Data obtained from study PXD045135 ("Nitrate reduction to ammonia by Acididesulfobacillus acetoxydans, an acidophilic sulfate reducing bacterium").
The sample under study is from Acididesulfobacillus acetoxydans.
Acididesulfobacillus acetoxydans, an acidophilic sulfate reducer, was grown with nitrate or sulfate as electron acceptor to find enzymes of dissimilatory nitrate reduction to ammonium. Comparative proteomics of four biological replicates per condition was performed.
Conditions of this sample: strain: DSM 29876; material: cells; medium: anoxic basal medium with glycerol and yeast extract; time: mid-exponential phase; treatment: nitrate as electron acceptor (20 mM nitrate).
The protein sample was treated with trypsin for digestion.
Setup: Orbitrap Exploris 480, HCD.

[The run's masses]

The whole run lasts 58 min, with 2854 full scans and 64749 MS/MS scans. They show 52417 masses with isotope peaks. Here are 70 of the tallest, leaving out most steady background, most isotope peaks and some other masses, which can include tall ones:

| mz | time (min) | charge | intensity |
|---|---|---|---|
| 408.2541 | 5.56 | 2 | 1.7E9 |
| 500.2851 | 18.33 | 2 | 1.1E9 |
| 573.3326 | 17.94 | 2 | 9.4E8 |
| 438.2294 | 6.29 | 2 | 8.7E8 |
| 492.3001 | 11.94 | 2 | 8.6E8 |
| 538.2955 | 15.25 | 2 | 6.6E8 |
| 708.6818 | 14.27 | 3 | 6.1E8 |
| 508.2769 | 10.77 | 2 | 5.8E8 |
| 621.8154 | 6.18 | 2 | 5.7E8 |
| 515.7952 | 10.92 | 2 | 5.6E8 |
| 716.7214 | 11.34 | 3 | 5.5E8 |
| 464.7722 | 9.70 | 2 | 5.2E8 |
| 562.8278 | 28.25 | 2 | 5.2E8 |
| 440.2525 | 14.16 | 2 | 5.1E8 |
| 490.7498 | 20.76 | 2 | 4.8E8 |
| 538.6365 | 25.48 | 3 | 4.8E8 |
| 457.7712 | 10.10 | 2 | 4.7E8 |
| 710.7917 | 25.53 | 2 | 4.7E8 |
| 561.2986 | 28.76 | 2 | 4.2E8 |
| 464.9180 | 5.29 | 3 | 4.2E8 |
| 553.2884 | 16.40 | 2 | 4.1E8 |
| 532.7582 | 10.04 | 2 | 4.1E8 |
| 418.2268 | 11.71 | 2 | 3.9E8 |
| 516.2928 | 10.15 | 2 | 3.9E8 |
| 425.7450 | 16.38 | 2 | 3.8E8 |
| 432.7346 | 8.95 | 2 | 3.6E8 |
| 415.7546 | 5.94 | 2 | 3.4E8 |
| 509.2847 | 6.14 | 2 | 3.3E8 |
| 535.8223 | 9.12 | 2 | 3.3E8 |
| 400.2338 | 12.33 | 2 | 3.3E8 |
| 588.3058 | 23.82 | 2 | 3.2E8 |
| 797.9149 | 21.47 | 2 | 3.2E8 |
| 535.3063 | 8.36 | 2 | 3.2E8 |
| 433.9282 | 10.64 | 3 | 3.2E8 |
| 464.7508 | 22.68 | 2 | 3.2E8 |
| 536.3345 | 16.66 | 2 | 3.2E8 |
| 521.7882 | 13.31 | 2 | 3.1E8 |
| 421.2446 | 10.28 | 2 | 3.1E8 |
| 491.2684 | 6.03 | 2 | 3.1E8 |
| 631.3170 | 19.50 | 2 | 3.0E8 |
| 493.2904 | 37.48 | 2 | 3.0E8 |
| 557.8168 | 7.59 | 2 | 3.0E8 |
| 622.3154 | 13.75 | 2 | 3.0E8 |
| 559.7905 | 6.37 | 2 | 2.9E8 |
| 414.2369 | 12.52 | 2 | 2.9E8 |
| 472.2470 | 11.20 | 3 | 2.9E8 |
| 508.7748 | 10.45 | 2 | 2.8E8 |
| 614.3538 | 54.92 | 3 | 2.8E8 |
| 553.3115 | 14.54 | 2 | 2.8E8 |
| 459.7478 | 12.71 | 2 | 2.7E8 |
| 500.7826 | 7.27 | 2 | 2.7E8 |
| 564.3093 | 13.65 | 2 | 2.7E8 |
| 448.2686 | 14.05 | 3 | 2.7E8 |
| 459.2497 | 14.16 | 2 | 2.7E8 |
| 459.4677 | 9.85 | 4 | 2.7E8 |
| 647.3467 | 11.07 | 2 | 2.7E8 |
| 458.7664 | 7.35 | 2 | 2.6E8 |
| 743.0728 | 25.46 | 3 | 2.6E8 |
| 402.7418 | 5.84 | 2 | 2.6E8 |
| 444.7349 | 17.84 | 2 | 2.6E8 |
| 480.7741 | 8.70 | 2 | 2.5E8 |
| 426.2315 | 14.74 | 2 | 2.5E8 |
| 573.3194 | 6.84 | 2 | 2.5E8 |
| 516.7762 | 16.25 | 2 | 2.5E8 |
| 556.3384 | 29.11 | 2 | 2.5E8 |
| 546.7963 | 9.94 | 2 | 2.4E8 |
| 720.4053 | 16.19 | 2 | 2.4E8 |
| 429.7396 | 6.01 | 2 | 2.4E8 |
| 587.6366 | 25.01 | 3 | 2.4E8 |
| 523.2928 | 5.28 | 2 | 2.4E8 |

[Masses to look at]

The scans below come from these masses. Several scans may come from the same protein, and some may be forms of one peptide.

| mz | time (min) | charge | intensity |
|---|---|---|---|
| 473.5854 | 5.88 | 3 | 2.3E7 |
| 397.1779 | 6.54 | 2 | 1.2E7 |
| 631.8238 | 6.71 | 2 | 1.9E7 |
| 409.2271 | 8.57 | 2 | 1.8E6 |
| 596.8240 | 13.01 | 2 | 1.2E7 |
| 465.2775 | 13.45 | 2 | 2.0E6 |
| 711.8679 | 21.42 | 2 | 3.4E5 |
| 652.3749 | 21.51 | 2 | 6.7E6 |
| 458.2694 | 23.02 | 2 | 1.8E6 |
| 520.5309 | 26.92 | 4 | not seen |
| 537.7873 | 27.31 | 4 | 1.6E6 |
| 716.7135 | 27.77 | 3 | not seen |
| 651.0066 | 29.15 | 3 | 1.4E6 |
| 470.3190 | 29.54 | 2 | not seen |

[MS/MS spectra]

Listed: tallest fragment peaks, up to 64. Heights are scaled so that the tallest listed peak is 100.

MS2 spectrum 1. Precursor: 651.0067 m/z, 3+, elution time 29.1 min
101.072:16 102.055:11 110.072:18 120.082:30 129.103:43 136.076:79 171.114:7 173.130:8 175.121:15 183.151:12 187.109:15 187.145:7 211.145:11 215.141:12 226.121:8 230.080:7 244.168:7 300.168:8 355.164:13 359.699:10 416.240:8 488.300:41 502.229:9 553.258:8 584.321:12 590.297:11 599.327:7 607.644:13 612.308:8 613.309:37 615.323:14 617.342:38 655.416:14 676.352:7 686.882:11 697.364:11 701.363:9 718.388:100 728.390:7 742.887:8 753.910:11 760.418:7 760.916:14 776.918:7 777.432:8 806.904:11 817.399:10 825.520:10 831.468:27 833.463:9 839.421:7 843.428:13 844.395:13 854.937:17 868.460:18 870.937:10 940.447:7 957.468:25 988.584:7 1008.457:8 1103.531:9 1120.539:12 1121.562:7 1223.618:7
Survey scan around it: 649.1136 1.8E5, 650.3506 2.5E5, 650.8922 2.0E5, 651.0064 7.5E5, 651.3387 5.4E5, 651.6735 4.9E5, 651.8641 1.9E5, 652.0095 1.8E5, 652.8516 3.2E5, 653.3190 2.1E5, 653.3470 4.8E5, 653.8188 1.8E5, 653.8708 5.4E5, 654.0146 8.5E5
Annotated peaks: {"y5": 488.300, "y6": 617.342, "y7": 718.388, "y7²⁺": 359.699, "y8": 831.468, "y8²⁺": 416.240, "y11": 1223.618, "y11²⁺": 612.308, "y14²⁺": 806.904, "y15²⁺": 870.937, "y16³⁺": 613.309, "b2": 211.145, "b5": 615.323, "b6": 728.390, "b7": 843.428, "b8": 957.468, "b9": 1120.539, "y1-H2O": 129.103, "y6-H2O": 599.327, "y6-H2O²⁺": 300.168, "y7-NH3": 701.363, "b8-NH3": 940.447, "b9-NH3": 1103.531, "a2": 183.151, "int(LT-CO)": 187.145, "int(LT)": 215.141, "int(PQ)": 226.121, "int(DN)": 230.080, "int(PQE)": 355.164, "int(PQEF)": 502.229, "imm. Q": 101.072, "imm. E": 102.055, "imm. F": 120.082, "imm. Y": 136.076}
Shortlist:
1) LPQEFIDNYLTEGGARK (almost certain)
From: Universal stress protein (DEACI_0468, A0A8S0W6G9)

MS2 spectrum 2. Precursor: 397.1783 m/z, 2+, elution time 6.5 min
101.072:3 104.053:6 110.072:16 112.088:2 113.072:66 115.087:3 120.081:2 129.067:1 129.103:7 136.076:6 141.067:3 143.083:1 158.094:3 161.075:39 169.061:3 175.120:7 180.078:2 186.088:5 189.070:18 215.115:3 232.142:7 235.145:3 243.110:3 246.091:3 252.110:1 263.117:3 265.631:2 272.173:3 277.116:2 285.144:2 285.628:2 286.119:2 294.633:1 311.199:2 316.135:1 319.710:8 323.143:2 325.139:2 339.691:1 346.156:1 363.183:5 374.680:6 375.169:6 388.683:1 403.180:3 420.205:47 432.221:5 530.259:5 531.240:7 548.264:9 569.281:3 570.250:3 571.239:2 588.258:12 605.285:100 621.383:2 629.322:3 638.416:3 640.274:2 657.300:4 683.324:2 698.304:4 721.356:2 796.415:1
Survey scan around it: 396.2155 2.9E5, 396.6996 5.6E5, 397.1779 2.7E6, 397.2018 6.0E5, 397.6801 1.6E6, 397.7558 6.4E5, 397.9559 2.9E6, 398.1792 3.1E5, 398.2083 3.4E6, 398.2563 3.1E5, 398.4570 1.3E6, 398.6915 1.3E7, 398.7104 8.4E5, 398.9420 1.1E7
Annotated peaks: none
Shortlist: none found

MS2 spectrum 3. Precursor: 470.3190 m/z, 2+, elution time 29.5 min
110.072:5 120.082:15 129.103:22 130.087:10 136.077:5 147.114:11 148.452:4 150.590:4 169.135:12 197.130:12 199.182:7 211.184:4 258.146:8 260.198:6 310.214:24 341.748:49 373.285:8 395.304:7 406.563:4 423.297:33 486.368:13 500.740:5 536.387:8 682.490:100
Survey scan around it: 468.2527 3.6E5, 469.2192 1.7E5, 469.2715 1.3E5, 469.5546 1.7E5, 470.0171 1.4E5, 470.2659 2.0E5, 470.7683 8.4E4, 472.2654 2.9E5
Annotated peaks: {"y1": 147.114, "y2": 260.198, "y3": 373.285, "y4": 486.368, "y6": 682.490, "y6²⁺": 341.748, "b3": 258.146, "y1-H2O": 129.103, "y1-NH3": 130.087, "int(PV-CO)": 169.135, "int(PV)": 197.130, "int(IPV)": 310.214, "int(IPVL)": 423.297, "int(PVLLI)": 536.387}
Shortlist:
1) SGIPVLLIK (almost certain)
From: Universal stress protein (DEACI_0468, A0A8S0W6G9)

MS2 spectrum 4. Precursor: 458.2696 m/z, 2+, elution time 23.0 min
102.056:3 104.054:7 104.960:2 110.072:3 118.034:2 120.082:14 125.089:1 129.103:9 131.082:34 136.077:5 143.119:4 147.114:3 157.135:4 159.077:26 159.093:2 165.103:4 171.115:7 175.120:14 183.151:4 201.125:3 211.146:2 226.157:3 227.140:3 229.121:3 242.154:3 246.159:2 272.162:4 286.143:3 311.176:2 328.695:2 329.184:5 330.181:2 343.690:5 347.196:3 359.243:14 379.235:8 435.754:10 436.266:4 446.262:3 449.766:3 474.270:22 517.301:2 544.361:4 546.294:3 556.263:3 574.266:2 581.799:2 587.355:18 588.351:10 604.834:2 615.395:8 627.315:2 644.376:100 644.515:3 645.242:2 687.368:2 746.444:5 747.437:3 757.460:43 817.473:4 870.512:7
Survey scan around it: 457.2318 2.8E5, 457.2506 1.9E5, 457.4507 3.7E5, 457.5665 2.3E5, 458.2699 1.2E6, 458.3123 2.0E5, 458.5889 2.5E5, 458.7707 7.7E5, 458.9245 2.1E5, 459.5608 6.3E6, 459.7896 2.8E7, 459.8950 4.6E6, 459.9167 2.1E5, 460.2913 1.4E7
Annotated peaks: {"y1": 175.120, "y2": 246.159, "y3": 359.243, "y4": 474.270, "y5": 587.355, "y6": 644.376, "y7": 757.460, "y7²⁺": 379.235, "b2": 159.077, "b3": 272.162, "b4": 329.184, "b4-H2O": 311.176, "a2": 131.082, "int(LG-CO)": 143.119, "int(LG)": 171.115, "int(LD-CO)": 201.125, "int(LD)": 229.121, "int(ALG)": 242.154, "int(GLD)": 286.143}
Shortlist:
1) SALGLDLAR (almost certain)
From: tRNA dimethylallyltransferase (miaA, A0A8S0XXT5)

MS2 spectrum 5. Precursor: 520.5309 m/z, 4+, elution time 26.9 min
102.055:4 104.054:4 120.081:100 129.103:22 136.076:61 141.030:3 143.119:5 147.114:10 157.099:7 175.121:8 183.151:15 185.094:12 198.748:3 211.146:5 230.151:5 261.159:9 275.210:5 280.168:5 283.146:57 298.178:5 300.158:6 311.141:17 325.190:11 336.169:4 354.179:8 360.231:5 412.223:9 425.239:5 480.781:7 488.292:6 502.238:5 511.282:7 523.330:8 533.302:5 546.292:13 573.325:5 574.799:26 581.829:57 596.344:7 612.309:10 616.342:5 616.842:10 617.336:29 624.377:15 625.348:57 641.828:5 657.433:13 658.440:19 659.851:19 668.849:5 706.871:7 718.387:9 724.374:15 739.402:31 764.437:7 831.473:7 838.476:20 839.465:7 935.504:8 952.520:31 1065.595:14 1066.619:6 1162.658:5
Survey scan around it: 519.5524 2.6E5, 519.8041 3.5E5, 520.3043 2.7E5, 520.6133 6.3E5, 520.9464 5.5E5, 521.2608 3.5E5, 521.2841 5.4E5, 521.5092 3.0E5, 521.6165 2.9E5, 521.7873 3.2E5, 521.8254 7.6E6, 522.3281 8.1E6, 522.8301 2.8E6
Compared with scan 1, the neutral mass is about 128.10 Da heavier. Shared peaks include that scan's y5, y6, y7, y8 and y11²⁺.
Annotated peaks: {"y1": 147.114, "y5": 488.292, "y6": 617.336, "y7": 718.387, "y8": 831.473, "y11²⁺": 612.309, "y12²⁺": 668.849, "b5": 596.344, "y1-H2O": 129.103, "y12-H2O²⁺": 659.851, "b7-H2O": 838.476, "b7-NH3": 839.465, "imm. E": 102.055, "imm. F": 120.081, "imm. Y": 136.076}
Shortlist:
1) KLPQEFIDNYLTEGGARK (highly likely)
From: Universal stress protein (DEACI_0468, A0A8S0W6G9)
Probably mixed in: FYSPLNVDTFTKK, charge 3, m/z 520.61; its peaks: y2 275.210, b2 311.141, y4 523.330, y5 624.377, y6 739.402, y8 952.520, y9 1065.595, y10 1162.658

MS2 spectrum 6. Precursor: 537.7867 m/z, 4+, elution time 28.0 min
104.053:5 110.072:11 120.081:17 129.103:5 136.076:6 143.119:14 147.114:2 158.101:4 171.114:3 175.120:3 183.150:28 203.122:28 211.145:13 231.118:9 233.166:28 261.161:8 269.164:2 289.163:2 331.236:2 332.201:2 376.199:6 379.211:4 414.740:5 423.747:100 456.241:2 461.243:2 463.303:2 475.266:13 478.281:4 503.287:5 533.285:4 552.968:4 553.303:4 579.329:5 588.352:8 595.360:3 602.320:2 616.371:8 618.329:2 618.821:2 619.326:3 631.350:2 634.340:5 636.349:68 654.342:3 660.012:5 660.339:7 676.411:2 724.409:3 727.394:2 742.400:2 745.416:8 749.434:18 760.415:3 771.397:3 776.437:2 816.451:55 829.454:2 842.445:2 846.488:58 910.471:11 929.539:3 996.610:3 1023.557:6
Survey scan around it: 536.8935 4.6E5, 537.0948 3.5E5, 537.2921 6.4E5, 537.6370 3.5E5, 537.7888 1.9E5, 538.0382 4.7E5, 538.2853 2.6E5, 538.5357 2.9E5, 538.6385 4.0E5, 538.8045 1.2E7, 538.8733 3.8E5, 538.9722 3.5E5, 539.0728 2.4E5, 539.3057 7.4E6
Annotated peaks: {"y1": 175.120, "y2": 289.163, "y4": 533.285, "y5": 634.340, "y6": 771.397, "y7": 842.445, "y11²⁺": 618.821, "y14²⁺": 760.415, "y15³⁺": 552.968, "y18³⁺": 660.012, "b2": 171.114, "a2": 143.119, "imm. M": 104.053, "imm. H": 110.072, "imm. F": 120.081, "y15³⁺ iso1": 553.303, "y11²⁺ iso1": 619.326}
Shortlist:
1) GLSSFHGLIHGSLAHTMLNR (highly likely)
From: Universal stress protein (DEACI_0468, A0A8S0W6G9)

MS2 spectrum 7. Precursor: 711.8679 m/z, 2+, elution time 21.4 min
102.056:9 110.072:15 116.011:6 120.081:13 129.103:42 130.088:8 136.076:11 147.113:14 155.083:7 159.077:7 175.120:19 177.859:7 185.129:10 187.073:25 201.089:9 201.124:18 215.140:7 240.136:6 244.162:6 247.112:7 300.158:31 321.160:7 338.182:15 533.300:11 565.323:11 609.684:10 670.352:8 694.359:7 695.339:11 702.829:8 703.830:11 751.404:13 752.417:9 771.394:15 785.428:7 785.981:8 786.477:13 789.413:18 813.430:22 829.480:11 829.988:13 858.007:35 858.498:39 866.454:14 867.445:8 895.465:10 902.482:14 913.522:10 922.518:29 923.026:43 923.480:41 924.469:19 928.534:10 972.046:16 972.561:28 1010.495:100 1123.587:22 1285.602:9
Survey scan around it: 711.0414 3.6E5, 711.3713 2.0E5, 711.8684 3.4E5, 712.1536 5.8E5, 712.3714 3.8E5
Annotated peaks: {"y1": 175.120, "y2": 338.182, "y4": 565.323, "y6": 751.404, "y7": 866.454, "y8": 923.480, "y9": 1010.495, "y10": 1123.587, "b2": 187.073, "b3": 300.158, "y2-NH3": 321.160, "a2": 159.077, "imm. E": 102.056, "imm. Y": 136.076}
Shortlist:
1) GEIISGDSVQVYR (almost certain)
From: tRNA dimethylallyltransferase (miaA, A0A8S0XXT5)

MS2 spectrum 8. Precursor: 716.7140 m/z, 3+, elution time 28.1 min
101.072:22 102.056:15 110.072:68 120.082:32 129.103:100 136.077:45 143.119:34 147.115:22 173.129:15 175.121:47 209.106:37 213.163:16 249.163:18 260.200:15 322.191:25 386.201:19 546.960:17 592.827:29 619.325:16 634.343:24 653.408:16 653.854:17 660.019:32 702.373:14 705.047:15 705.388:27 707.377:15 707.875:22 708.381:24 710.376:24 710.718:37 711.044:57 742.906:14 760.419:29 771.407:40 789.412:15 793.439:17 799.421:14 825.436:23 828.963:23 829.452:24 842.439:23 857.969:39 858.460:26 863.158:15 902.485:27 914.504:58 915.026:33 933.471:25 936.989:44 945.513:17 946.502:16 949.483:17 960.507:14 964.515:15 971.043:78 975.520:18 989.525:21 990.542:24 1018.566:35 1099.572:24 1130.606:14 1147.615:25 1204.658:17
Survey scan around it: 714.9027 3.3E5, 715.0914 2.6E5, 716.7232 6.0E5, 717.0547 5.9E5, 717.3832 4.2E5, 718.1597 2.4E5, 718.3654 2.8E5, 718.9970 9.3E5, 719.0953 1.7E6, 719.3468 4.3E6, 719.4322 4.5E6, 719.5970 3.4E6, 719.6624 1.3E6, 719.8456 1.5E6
Same neutral mass as scan 6, in a different charge state and at about the same time. Shared peaks include scan 6's y1, y5, y6, y7, y14²⁺ and y18³⁺.
Annotated peaks: {"y1": 175.121, "y5": 634.343, "y6": 771.407, "y6²⁺": 386.201, "y7": 842.439, "y10": 1099.572, "y14²⁺": 760.419, "y15²⁺": 828.963, "y16²⁺": 902.485, "y18²⁺": 989.525, "y18³⁺": 660.019, "b8": 799.421, "b13²⁺": 653.854, "y17-H2O²⁺": 936.989, "a2": 143.119, "prec-H2O³⁺": 710.718, "prec-NH3³⁺": 711.044, "int(LAH)": 322.191, "imm. H": 110.072, "imm. F": 120.082}
Shortlist:
1) GLSSFHGLIHGSLAHTMLNR (highly likely)
From: Universal stress protein (DEACI_0468, A0A8S0W6G9)

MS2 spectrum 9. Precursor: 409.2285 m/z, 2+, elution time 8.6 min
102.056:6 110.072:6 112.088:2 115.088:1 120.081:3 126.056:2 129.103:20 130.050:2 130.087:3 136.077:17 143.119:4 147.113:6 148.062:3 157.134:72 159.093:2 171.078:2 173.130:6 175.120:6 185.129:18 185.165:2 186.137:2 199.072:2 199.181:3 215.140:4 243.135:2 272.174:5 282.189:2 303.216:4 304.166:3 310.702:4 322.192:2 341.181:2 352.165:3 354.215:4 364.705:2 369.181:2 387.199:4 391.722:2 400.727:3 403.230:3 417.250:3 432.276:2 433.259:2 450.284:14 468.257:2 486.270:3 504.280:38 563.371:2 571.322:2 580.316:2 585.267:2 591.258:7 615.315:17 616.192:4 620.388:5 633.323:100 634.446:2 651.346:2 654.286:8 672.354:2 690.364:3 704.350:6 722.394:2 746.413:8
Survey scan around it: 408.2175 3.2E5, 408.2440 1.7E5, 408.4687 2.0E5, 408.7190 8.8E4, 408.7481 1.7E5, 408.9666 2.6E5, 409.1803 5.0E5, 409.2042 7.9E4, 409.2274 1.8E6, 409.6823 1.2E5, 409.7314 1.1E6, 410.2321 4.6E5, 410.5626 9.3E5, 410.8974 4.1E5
Annotated peaks: {"y1": 148.062, "y3": 403.230, "y4": 504.280, "y5": 633.323, "y6": 746.413, "b2": 185.129, "b5": 571.322, "y1-H2O": 130.050, "y4-H2O": 486.270, "y5-H2O": 615.315, "y6-H2O²⁺": 364.705, "a2": 157.134, "int(LE-CO)": 215.140, "int(LE)": 243.135, "int(ETR)": 387.199, "imm. E": 102.056, "imm. R-NH3": 112.088}
Shortlist:
1) ALETRVE (almost certain)
From: tRNA dimethylallyltransferase (miaA, A0A8S0XXT5)

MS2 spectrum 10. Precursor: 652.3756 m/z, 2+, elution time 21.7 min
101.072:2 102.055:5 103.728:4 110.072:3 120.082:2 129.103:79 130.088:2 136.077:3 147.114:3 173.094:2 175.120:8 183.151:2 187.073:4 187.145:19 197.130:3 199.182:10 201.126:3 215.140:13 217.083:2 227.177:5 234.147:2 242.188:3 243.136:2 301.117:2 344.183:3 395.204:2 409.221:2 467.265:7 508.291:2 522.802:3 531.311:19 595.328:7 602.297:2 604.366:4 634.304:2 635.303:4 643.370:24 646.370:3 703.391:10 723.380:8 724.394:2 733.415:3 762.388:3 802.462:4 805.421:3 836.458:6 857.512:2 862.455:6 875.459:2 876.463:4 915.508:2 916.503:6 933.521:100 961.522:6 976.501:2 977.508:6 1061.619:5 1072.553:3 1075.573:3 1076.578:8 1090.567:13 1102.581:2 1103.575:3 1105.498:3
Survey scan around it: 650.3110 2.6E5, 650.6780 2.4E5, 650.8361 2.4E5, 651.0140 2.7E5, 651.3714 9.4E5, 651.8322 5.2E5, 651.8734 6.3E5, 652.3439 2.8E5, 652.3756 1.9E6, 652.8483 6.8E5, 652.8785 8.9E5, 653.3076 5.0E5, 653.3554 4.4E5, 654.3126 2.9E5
Annotated peaks: {"y1": 175.120, "y3": 395.204, "y4": 508.291, "y5": 595.328, "y6": 723.380, "y7": 836.458, "y8": 933.521, "y8²⁺": 467.265, "y9": 1061.619, "y9²⁺": 531.311, "b2": 243.136, "y8-H2O": 915.508, "y8-NH3": 916.503, "y9-NH3²⁺": 522.802, "a1": 102.055, "a2": 215.140, "prec-H2O²⁺": 643.370, "int(SL)": 201.126, "int(LK)": 242.188, "imm. Q": 101.072, "imm. Y": 136.077}
Shortlist:
1) ELKPLQSLGYR (almost certain)
From: tRNA dimethylallyltransferase (miaA, A0A8S0XXT5)
Probably mixed in: TIEVEEGTSLVK, charge 2, m/z 652.86; its peaks: y1 147.114, b3 344.183, y6 604.366, y7 733.415, y8 862.455, y9 961.522, y10 1090.567

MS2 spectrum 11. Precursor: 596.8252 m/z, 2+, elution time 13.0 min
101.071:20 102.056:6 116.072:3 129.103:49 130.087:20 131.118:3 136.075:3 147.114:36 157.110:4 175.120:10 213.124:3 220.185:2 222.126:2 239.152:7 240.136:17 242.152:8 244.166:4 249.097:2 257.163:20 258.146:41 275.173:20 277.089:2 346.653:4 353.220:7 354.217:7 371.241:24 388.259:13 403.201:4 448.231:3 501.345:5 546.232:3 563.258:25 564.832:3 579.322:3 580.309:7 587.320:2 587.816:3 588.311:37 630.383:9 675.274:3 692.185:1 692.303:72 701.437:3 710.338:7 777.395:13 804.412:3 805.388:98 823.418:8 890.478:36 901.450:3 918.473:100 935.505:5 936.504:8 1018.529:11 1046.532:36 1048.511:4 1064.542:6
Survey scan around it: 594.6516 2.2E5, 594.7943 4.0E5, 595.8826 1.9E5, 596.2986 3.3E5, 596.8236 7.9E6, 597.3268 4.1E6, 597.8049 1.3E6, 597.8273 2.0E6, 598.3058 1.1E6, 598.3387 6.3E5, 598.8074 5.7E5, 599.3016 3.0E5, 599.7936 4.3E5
Annotated peaks: {"y1": 147.114, "y2": 275.173, "y3": 388.259, "y4": 501.345, "y5": 630.383, "b3": 448.231, "b4": 563.258, "b5": 692.303, "b5²⁺": 346.653, "b6": 805.388, "b6²⁺": 403.201, "b7": 918.473, "b8": 1046.532, "y1-H2O": 129.103, "y1-NH3": 130.087, "y2-H2O": 257.163, "y2-NH3": 258.146, "y7-H2O": 890.478, "y8-H2O": 1018.529, "b4-NH3": 546.232, "b5-NH3": 675.274, "b7-NH3": 901.450, "a6": 777.395, "prec-H2O²⁺": 587.816, "prec-NH3²⁺": 588.311, "int(LQ)": 242.152, "imm. Q": 101.071, "imm. E": 102.056, "imm. Y": 136.075}
Shortlist:
1) RQYDEILQK (almost certain)
From: Universal stress protein (DEACI_0468, A0A8S0W6G9)

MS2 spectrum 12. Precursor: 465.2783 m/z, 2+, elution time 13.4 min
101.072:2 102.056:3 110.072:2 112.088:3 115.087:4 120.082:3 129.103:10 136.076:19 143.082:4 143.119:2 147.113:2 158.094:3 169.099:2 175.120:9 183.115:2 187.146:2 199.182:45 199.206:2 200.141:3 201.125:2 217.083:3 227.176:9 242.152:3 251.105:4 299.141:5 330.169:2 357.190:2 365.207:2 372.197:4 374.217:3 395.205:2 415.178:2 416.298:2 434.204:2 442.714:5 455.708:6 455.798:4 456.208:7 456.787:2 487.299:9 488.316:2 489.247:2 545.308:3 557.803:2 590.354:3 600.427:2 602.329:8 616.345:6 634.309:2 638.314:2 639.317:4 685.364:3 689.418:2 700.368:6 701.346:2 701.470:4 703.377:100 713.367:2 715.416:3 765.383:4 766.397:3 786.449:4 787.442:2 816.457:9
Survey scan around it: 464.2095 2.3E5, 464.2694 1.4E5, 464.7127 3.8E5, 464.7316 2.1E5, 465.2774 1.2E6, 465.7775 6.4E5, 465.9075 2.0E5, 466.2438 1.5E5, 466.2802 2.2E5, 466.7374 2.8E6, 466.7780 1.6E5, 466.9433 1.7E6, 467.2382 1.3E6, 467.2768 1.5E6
Annotated peaks: {"y1": 175.120, "y3": 374.217, "y4": 487.299, "y5": 616.345, "y6": 703.377, "y7": 816.457, "b2": 227.176, "y1-NH3": 158.094, "y3-NH3": 357.190, "y6-H2O": 685.364, "a2": 199.182, "int(IS-H2O)": 183.115, "int(IS)": 201.125, "int(SE)": 217.083, "int(IQ)": 242.152, "int(ISE)": 330.169, "imm. Q": 101.072, "imm. E": 102.056, "imm. R-NH3": 112.088}
Shortlist:
1) LISEIQAR (almost certain)
From: tRNA dimethylallyltransferase (miaA, A0A8S0XXT5)

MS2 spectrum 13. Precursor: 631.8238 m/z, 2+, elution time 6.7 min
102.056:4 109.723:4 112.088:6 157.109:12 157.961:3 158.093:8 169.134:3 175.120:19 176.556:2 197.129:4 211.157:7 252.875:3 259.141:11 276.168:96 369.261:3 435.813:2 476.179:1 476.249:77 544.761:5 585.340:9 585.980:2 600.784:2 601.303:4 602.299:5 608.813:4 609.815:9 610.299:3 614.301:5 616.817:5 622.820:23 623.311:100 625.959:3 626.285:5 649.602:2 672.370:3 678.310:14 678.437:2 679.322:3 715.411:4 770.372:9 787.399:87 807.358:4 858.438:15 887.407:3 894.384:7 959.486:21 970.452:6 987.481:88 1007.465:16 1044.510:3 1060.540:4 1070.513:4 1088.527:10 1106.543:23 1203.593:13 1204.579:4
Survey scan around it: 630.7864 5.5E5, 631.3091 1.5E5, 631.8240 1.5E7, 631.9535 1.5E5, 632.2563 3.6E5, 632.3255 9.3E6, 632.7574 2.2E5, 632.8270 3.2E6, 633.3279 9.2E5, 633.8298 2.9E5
Annotated peaks: {"y1": 175.120, "y2": 276.168, "y4": 476.249, "y6": 678.310, "y7": 807.358, "y8": 894.384, "y9": 1007.465, "y10": 1106.543, "b3": 369.261, "b5": 585.340, "b6": 672.370, "b7": 787.399, "b8": 858.438, "b9": 987.481, "b10": 1088.527, "b10²⁺": 544.761, "y1-H2O": 157.109, "y1-NH3": 158.093, "y2-NH3": 259.141, "b7-NH3": 770.372, "b9-NH3": 970.452, "b10-H2O": 1070.513, "a9": 959.486, "a10": 1060.540, "prec-H2O²⁺": 622.820, "prec-NH3²⁺": 623.311, "imm. E": 102.056, "imm. R-NH3": 112.088}
Shortlist:
1) RVLSESDAETR (almost certain)
From: Universal stress protein (DEACI_0468, A0A8S0W6G9)

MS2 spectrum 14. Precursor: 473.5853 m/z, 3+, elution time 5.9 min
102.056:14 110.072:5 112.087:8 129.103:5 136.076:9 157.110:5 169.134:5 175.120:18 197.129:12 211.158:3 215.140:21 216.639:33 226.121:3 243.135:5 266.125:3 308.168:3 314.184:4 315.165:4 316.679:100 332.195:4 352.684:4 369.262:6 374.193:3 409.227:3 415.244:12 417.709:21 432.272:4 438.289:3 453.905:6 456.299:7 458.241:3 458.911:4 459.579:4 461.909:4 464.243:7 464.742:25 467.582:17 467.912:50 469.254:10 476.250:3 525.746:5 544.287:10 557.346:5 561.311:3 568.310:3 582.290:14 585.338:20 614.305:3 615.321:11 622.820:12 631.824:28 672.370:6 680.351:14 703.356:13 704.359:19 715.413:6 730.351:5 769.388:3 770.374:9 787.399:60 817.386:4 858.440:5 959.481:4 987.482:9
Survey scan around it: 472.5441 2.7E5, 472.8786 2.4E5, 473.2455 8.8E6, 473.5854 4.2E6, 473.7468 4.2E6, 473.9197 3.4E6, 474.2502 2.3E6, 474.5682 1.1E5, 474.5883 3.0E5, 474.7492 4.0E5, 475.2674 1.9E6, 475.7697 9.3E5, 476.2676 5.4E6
Compared with scan 13, this peptide measures about 156.10 Da heavier. Shared peaks include that scan's b3, b5, b6, b7, b8, b9 and y1. Moved by the same mass, divided by the ion's charge: that scan's b10²⁺ to 622.820 (b11²⁺ here), y2 to 432.272 (y3 here).
Annotated peaks: {"y1": 175.120, "y3": 432.272, "y3²⁺": 216.639, "y4": 561.311, "y5²⁺": 316.679, "y6²⁺": 374.193, "y7²⁺": 417.709, "y9²⁺": 525.746, "y10²⁺": 582.290, "y11²⁺": 631.824, "b3": 369.262, "b4": 456.299, "b5": 585.338, "b6": 672.370, "b7": 787.399, "b8": 858.440, "b9": 987.482, "b11²⁺": 622.820, "y1-H2O": 157.110, "y3-NH3": 415.244, "y4-NH3": 544.287, "y5-NH3": 615.321, "y5-NH3²⁺": 308.168, "y6-NH3": 730.351, "y7-NH3": 817.386, "b4-H2O": 438.289, "b5-NH3": 568.310, "b7-H2O": 769.388, "b7-NH3": 770.374, "b11-NH3²⁺": 614.305, "a5": 557.346, "a9": 959.481, "prec-H2O³⁺": 467.582, "prec-NH3³⁺": 467.912, "int(AETR)": 458.241, "imm. E": 102.056, "imm. R-NH3": 112.087}
Shortlist:
1) RVLSESDAETRR (almost certain)
From: Universal stress protein (DEACI_0468, A0A8S0W6G9)

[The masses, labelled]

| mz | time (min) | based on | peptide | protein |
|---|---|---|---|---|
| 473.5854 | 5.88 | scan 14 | RVLSESDAETRR | Universal stress protein (A0A8S0W6G9) |
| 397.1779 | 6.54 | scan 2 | unassigned | - |
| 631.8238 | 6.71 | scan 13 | RVLSESDAETR | Universal stress protein (A0A8S0W6G9) |
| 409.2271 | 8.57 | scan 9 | ALETRVE | miaA |
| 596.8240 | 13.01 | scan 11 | RQYDEILQK | Universal stress protein (A0A8S0W6G9) |
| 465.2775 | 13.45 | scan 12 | LISEIQAR | miaA |
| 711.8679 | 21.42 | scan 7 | GEIISGDSVQVYR | miaA |
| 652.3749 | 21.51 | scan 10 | ELKPLQSLGYR | miaA |
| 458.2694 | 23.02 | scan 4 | SALGLDLAR | miaA |
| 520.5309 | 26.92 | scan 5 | KLPQEFIDNYLTEGGARK | Universal stress protein (A0A8S0W6G9) |
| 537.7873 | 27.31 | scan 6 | GLSSFHGLIHGSLAHTMLNR | Universal stress protein (A0A8S0W6G9) |
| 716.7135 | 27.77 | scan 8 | GLSSFHGLIHGSLAHTMLNR | Universal stress protein (A0A8S0W6G9) |
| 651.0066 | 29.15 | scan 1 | LPQEFIDNYLTEGGARK | Universal stress protein (A0A8S0W6G9) |
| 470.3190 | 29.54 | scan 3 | SGIPVLLIK | Universal stress protein (A0A8S0W6G9) |

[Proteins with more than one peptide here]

- Scans 1, 3, 5, 6, 8, 11, 13 and 14: 7 peptides of Universal stress protein (DEACI_0468, A0A8S0W6G9). These scans cover residues 93-112 and 166-212 of its 216 residues.
- Scans 4, 7, 9, 10 and 12: 5 peptides of tRNA dimethylallyltransferase (miaA, A0A8S0XXT5). These scans cover residues 16-24, 28-40, 83-90, 235-245 and 308-314 of its 314 residues.